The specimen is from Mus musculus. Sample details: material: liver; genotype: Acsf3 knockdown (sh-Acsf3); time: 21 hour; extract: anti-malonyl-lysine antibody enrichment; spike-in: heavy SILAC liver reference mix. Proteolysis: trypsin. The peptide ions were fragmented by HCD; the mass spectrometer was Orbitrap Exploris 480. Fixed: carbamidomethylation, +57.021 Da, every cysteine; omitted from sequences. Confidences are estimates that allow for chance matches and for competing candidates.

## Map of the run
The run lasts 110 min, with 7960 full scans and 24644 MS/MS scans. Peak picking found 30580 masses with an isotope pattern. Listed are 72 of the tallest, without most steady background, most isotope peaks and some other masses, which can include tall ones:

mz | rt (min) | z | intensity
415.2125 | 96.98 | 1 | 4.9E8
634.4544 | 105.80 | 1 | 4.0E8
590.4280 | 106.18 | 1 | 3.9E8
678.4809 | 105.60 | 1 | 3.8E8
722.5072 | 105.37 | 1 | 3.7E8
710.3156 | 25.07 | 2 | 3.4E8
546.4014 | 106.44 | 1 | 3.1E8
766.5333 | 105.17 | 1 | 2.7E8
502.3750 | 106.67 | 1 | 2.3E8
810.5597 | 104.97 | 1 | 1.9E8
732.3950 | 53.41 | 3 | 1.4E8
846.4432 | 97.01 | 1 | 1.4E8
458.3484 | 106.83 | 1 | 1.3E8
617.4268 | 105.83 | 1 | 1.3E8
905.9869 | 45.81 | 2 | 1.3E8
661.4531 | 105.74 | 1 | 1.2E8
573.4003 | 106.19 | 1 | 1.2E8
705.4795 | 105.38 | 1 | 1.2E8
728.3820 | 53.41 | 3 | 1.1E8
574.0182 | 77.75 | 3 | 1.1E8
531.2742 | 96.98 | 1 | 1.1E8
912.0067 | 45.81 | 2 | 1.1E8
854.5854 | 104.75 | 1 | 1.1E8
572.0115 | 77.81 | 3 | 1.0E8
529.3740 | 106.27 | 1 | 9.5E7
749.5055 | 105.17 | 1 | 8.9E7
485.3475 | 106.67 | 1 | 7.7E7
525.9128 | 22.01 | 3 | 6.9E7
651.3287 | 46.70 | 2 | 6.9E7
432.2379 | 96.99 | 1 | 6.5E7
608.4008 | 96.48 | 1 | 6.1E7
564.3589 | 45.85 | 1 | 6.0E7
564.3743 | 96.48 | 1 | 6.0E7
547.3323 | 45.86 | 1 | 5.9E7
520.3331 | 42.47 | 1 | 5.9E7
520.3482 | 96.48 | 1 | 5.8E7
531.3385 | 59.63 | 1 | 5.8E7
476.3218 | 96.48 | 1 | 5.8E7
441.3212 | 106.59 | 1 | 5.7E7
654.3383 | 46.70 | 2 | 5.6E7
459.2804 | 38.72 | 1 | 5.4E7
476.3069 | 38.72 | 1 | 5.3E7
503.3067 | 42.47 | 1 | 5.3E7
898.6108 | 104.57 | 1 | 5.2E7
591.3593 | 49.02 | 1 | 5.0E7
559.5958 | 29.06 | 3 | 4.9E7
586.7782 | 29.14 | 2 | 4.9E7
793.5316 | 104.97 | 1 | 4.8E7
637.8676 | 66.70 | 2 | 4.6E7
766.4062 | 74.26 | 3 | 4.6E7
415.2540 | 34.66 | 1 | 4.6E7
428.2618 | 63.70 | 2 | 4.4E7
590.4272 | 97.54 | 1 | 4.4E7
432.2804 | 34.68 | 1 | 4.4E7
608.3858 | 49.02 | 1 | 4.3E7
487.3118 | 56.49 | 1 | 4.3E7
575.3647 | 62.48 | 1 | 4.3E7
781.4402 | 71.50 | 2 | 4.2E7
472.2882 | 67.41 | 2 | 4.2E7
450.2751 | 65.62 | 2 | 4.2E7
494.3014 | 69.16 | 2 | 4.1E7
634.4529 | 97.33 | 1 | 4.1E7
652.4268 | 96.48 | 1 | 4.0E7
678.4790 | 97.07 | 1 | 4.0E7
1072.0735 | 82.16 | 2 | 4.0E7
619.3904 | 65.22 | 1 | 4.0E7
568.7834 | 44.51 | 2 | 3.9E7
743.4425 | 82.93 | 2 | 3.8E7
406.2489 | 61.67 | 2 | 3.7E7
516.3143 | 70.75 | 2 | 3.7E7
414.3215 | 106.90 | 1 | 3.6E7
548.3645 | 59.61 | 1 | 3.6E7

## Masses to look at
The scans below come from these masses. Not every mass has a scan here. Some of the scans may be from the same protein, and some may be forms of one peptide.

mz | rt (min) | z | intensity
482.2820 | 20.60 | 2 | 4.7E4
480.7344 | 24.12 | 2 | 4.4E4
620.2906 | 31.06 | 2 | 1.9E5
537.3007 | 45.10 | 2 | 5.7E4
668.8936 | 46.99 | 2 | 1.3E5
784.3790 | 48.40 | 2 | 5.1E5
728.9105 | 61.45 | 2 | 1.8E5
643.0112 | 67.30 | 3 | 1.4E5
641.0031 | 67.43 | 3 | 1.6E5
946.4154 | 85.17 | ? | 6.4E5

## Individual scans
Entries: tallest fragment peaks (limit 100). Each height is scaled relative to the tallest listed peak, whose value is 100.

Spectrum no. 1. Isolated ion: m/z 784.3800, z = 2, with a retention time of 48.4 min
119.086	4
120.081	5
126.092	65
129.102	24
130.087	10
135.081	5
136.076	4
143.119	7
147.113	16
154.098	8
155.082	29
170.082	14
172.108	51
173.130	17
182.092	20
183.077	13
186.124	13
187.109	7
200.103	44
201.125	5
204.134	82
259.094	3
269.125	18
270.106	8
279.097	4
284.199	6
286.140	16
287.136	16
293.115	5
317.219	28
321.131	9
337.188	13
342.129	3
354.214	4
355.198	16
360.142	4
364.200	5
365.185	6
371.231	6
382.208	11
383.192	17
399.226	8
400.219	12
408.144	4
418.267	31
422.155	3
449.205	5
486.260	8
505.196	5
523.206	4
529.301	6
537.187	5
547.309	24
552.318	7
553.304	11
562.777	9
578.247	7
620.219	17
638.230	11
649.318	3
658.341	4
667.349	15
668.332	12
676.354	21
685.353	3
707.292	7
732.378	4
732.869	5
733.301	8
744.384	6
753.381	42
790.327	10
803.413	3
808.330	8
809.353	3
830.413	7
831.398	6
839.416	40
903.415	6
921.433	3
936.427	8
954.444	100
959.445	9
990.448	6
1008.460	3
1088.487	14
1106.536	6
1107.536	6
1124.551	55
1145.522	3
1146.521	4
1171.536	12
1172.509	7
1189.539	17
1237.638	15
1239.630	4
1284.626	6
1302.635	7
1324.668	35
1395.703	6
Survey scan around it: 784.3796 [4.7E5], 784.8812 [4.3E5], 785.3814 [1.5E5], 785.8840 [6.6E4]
Annotated peaks:
  147.113 y1
  204.134 y2
  317.219 y3
  418.267 y4
  547.309 y5
  676.354 y6
  839.416 y7
  954.444 y8
  200.103 b2
  287.136 b3
  400.219 b4
  129.102 y1-H2O
  130.087 y1-NH3
  186.124 y2-H2O
  187.109 y2-NH3
  529.301 y5-H2O
  658.341 y6-H2O
  936.427 y8-H2O
  182.092 b2-H2O
  183.077 b2-NH3
  269.125 b3-H2O
  270.106 b3-NH3
  382.208 b4-H2O
  383.192 b4-NH3
  172.108 a2
  173.130 internal-SL-CO
  201.125 internal-SL
  259.094 internal-EE
  279.097 internal-DY
  293.115 internal-YE
  342.129 internal-EET-H2O
  360.142 internal-EET
  408.144 internal-DYE
  422.155 internal-YEE
  486.260 internal-ASLK[+86.0004]
  523.206 internal-YEET
  537.187 internal-DYEE
  136.076 imm. Y
Possible peptides:
1. QASLK[+86.0004]DYEETIGK | very high, 99%
Source protein: Alpha-aminoadipic semialdehyde dehydrogenase (Aldh7a1, Q9DBF1)

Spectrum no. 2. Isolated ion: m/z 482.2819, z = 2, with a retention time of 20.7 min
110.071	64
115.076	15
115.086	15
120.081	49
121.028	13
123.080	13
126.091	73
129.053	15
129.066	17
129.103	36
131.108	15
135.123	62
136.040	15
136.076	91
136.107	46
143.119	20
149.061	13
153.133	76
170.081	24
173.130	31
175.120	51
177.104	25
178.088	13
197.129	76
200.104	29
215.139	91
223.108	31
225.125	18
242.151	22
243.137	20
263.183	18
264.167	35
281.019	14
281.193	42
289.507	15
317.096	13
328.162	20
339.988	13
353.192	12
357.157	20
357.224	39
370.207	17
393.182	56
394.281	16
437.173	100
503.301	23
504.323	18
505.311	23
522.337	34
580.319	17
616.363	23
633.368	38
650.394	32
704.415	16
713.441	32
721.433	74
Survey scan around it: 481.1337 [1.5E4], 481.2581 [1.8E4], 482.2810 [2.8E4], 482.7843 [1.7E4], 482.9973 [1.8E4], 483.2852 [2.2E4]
Annotated peaks:
  153.133 y1
  281.193 y2
  394.281 y3
  522.337 y4
  650.394 y5
  721.433 y6
  243.137 b2
  135.123 y1-H2O
  136.107 y1-NH3
  263.183 y2-H2O
  264.167 y2-NH3
  504.323 y4-H2O
  505.311 y4-NH3
  633.368 y5-NH3
  704.415 y6-NH3
  225.125 b2-H2O
  215.139 a2
  328.162 internal-AQQ
  370.207 internal-QQI
Possible peptides:
1. ELAQQIQK[+6.0201] | very high, 99%
Source protein: Eukaryotic initiation factor 4A-I (Eif4a1, P60843) (or a close relative)

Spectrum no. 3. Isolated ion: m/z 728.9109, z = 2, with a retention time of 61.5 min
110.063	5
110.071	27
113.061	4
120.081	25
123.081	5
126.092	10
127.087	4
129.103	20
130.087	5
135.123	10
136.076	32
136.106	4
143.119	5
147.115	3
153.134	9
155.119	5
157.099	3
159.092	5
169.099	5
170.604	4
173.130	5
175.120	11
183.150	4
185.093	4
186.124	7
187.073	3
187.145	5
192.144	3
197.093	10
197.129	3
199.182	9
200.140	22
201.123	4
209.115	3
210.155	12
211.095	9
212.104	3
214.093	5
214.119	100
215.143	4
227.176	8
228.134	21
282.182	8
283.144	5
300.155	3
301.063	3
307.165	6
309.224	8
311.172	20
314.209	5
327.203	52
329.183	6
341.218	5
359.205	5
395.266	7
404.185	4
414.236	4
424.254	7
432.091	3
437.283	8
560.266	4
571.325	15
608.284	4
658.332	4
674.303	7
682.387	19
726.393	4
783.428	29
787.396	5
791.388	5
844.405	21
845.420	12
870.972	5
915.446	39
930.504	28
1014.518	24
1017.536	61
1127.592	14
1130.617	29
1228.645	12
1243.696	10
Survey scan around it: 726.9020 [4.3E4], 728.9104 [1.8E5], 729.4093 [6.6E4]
Annotated peaks:
  153.134 y1
  210.155 y2
  309.224 y3
  437.283 y4
  682.387 y7
  783.428 y8
  930.504 y9
  1017.536 y10
  1130.617 y11
  1243.696 y12
  214.119 b2
  327.203 b3
  135.123 y1-H2O
  136.106 y1-NH3
  192.144 y2-H2O
  197.093 b2-NH3
  186.124 a2
  129.103 internal-VG-CO
  157.099 internal-VG
  173.130 internal-LS-CO
  199.182 internal-LL-CO
  200.140 internal-NL-CO
  201.123 internal-LS
  227.176 internal-LL
  228.134 internal-NL
  311.172 internal-TQV-H2O
  314.209 internal-LLS
  329.183 internal-TQV
  341.218 internal-NLL
  120.081 imm. F
Possible peptides:
1. VNLLSFTGSTQVGK[+6.0201] | very high, 99%
Source protein: Alpha-aminoadipic semialdehyde dehydrogenase (Aldh7a1, Q9DBF1)

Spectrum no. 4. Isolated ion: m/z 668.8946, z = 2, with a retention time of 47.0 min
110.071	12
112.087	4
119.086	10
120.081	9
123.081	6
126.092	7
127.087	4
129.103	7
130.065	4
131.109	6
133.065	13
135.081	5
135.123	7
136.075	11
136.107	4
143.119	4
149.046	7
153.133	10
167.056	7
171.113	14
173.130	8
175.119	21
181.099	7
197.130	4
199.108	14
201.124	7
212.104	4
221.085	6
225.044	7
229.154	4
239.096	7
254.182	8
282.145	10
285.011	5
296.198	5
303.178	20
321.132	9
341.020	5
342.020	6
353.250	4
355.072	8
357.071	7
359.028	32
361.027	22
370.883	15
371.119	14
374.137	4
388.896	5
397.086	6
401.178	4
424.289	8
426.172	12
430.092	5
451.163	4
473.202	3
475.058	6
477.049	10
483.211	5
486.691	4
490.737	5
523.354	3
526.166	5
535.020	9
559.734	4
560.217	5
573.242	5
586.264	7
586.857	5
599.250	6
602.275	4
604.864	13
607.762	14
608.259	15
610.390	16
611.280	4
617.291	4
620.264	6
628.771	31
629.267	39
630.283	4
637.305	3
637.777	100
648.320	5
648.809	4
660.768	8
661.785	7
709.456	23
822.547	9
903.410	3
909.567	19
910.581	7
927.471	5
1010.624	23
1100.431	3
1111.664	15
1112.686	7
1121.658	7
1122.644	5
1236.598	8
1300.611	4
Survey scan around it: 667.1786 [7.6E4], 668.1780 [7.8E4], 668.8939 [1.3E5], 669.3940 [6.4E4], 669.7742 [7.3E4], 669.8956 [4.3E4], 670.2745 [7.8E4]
Annotated peaks:
  153.133 y1
  254.182 y2
  353.250 y3
  424.289 y4
  523.354 y5
  610.390 y6
  709.456 y7
  822.547 y8
  909.567 y9
  1010.624 y10
  1111.664 y11
  604.864 y12(2+)
  135.123 y1-H2O
  136.107 y1-NH3
Possible peptides:
1. GAPTTSLVSVAVTK[+6.0201] | very high, 99%
Source protein: Alpha-aminoadipic semialdehyde dehydrogenase (Aldh7a1, Q9DBF1)

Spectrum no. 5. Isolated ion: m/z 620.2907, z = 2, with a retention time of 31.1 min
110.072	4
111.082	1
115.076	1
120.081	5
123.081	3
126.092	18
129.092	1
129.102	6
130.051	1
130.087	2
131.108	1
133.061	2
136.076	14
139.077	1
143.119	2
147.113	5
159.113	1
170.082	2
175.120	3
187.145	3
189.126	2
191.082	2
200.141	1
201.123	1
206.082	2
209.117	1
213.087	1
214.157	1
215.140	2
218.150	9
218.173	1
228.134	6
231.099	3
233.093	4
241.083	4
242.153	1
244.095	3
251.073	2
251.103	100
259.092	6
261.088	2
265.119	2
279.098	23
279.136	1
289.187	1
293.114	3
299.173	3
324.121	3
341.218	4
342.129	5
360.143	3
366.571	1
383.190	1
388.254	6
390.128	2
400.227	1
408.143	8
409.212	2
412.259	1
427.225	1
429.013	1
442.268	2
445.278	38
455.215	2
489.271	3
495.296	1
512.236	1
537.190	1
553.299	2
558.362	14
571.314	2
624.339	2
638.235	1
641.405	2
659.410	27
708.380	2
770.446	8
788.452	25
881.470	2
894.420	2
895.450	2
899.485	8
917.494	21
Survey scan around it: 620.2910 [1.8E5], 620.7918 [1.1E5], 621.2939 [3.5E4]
Annotated peaks:
  147.113 y1
  218.150 y2
  489.271 y4
  279.098 b2
  408.143 b3
  537.190 b4
  638.235 b5
  129.102 y1-H2O
  130.087 y1-NH3
  200.141 y2-H2O
  201.123 y2-NH3
  261.088 b2-H2O
  390.128 b3-H2O
  251.103 a2
  342.129 internal-EET-H2O
  360.143 internal-EET
  136.076 imm. Y
Possible peptides:
1. DYEETIGK[+86.0004]AK | very high, 99%
Source protein: Alpha-aminoadipic semialdehyde dehydrogenase (Aldh7a1, Q9DBF1)

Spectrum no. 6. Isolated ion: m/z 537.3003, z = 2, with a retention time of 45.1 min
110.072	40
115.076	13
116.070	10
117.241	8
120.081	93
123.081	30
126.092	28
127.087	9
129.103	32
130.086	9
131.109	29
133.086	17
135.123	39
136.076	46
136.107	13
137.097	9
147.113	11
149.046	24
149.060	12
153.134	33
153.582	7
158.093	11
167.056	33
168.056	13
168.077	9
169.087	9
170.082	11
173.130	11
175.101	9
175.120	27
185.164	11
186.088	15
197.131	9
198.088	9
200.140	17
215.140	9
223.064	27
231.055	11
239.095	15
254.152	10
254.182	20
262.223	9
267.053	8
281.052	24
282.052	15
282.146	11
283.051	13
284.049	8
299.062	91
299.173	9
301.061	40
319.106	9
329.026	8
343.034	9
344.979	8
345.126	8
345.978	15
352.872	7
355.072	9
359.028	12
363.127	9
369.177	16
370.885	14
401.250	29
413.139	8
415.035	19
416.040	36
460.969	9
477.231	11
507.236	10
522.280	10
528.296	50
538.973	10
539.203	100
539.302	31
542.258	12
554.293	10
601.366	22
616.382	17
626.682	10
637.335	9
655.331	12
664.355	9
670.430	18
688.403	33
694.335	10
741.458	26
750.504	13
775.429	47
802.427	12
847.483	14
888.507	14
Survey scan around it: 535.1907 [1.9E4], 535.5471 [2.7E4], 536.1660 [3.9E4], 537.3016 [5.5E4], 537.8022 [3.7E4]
Annotated peaks:
  153.134 y1
  254.182 y2
  401.250 y3
  601.366 y5
  688.403 y6
  775.429 y7
  888.507 y8
  186.088 b2
  299.173 b3
  135.123 y1-H2O
  136.107 y1-NH3
  168.077 b2-H2O
  282.146 b3-NH3
  369.177 b4-NH3
  542.258 b6-H2O
  158.093 a2
  528.296 precursor-H2O(2+)
  120.081 imm. F
Possible peptides:
1. QGLSSSIFTK[+6.0201] | very high, 99%
Source protein: Alpha-aminoadipic semialdehyde dehydrogenase (Aldh7a1, Q9DBF1)

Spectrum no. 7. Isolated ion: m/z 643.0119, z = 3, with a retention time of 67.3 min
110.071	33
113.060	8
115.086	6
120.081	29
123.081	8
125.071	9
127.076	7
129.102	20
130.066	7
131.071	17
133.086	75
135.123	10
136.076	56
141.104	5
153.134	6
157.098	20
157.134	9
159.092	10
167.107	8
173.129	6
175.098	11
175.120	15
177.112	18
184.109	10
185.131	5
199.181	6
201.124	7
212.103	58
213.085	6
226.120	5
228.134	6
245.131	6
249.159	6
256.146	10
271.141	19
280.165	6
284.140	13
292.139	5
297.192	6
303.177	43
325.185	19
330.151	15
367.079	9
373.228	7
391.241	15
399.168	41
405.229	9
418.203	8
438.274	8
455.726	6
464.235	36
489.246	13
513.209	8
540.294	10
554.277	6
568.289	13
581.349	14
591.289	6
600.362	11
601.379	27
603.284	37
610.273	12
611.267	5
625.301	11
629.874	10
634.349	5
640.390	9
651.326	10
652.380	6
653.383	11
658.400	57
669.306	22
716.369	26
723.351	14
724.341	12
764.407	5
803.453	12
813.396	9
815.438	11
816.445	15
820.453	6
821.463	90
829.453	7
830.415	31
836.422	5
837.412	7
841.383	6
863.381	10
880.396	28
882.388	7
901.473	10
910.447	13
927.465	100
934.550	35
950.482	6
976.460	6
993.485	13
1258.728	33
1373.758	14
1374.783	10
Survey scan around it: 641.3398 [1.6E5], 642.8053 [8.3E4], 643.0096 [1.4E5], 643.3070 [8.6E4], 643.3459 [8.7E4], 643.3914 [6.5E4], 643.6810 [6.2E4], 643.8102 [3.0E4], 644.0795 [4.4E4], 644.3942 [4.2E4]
Annotated peaks:
  153.134 y1
  391.241 y3
  601.379 y5
  658.400 y6
  821.463 y7
  934.550 y8
  581.349 y10(2+)
  1258.728 y11
  629.874 y11(2+)
  1373.758 y12
  157.098 b2
  271.141 b3
  554.277 b5
  669.306 b6
  880.396 b8
  993.485 b9
  135.123 y1-H2O
  373.228 y3-H2O
  640.390 y6-H2O
  803.453 y7-H2O
  863.381 b8-NH3
  976.460 b9-NH3
  129.102 a2
  399.168 internal-PWD
  405.229 internal-GPLH
  438.274 internal-PNIL
  513.209 internal-NPWD
  723.351 internal-PWDPNI
  110.071 imm. H
  136.076 imm. Y
  159.092 imm. W
Possible peptides:
1. VGNPWDPNILYGPLHTK[+6.0201] | very high, 99%
Source protein: Alpha-aminoadipic semialdehyde dehydrogenase (Aldh7a1, Q9DBF1)

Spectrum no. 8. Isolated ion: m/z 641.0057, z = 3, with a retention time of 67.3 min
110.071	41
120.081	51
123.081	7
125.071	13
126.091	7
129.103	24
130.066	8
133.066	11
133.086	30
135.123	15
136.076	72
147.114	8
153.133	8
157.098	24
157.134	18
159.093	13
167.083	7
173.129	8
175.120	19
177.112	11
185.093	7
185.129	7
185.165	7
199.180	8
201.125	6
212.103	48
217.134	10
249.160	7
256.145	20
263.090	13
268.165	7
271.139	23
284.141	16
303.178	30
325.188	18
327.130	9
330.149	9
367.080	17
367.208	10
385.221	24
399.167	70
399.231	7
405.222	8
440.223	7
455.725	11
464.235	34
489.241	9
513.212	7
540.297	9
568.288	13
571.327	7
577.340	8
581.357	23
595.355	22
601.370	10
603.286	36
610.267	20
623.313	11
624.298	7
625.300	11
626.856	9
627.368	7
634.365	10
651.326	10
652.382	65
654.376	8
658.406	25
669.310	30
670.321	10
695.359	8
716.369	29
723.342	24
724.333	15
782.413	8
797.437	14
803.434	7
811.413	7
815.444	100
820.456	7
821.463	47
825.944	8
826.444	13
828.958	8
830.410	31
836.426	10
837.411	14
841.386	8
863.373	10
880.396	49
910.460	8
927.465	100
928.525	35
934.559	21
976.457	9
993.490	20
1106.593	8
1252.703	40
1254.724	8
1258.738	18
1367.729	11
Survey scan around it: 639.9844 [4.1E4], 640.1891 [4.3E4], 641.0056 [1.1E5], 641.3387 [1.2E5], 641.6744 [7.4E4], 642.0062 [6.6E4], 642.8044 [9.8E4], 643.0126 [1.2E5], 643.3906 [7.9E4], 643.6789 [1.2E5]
Compared with scan 7, this peptide measures about 6.02 Da lighter. Shared peaks include that scan's b2, b3, b6, b8 and b9. Moved by the same mass: scan 7's y1 to 147.114, y3 to 385.221, y5 to 595.355, y6 to 652.382, y7 to 815.444.
Annotated peaks:
  147.114 y1
  385.221 y3
  595.355 y5
  652.382 y6
  815.444 y7
  928.525 y8
  1252.703 y11
  626.856 y11(2+)
  1367.729 y12
  825.944 y14(2+)
  157.098 b2
  271.139 b3
  669.310 b6
  880.396 b8
  993.490 b9
  837.411 b15(2+)
  367.208 y3-H2O
  577.340 y5-H2O
  634.365 y6-H2O
  797.437 y7-H2O
  863.373 b8-NH3
  976.457 b9-NH3
  129.103 a2
  268.165 internal-GPL
  325.188 internal-PNI
  327.130 internal-DPN
  399.167 internal-PWD
  513.212 internal-NPWD
  610.267 internal-PWDPN
  110.071 imm. H
  136.076 imm. Y
  159.093 imm. W
  826.444 y14(2+) M+1
Possible peptides:
1. VGNPWDPNILYGPLHTK | very high, 99%
Source protein: Alpha-aminoadipic semialdehyde dehydrogenase (Aldh7a1, Q9DBF1)

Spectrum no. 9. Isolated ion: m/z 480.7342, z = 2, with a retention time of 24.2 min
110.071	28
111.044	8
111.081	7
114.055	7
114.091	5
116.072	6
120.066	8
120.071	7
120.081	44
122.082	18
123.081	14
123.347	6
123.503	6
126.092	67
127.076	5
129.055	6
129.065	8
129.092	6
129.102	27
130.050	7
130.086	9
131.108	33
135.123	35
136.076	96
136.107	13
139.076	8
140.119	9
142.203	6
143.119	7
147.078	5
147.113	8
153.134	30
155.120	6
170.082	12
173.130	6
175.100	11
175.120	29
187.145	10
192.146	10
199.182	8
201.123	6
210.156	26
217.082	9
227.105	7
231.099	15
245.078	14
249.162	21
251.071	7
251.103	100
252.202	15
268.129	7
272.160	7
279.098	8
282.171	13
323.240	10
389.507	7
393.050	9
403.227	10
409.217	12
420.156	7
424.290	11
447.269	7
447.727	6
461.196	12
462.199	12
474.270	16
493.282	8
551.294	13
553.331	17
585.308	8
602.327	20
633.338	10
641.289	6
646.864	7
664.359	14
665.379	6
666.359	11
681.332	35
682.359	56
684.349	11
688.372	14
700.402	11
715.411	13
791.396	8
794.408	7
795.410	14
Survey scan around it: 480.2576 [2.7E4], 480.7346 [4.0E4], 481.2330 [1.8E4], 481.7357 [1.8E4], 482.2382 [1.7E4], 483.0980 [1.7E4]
Annotated peaks:
  153.134 y1
  210.156 y2
  323.240 y3
  424.290 y4
  553.331 y5
  279.098 b2
  135.123 y1-H2O
  136.107 y1-NH3
  192.146 y2-H2O
  664.359 y6-H2O
  251.103 a2
  272.160 internal-TIG
  136.076 imm. Y
Possible peptides:
1. DYEETIGK[+6.0201] | high, 90%
Source protein: Alpha-aminoadipic semialdehyde dehydrogenase (Aldh7a1, Q9DBF1)

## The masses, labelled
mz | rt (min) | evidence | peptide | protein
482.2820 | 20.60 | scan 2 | ELAQQIQK[+6.0201] | Eif4a1 (or a close relative)
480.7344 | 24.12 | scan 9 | DYEETIGK[+6.0201] | Aldh7a1
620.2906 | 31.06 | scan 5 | DYEETIGK[+86.0004]AK | Aldh7a1
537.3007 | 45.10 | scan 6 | QGLSSSIFTK[+6.0201] | Aldh7a1
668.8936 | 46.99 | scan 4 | GAPTTSLVSVAVTK[+6.0201] | Aldh7a1
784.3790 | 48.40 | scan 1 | QASLK[+86.0004]DYEETIGK | Aldh7a1
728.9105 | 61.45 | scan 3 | VNLLSFTGSTQVGK[+6.0201] | Aldh7a1
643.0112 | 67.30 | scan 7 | VGNPWDPNILYGPLHTK[+6.0201] | Aldh7a1
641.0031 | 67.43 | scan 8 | VGNPWDPNILYGPLHTK | Aldh7a1
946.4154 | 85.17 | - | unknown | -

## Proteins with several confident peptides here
- Scans 1, 3, 4, 5, 6, 7, 8 and 9: 7 peptides of Alpha-aminoadipic semialdehyde dehydrogenase (Aldh7a1, Q9DBF1). These scans cover residues 82-96, 219-232, 267-280, 359-375 and 453-462 of its 539 residues.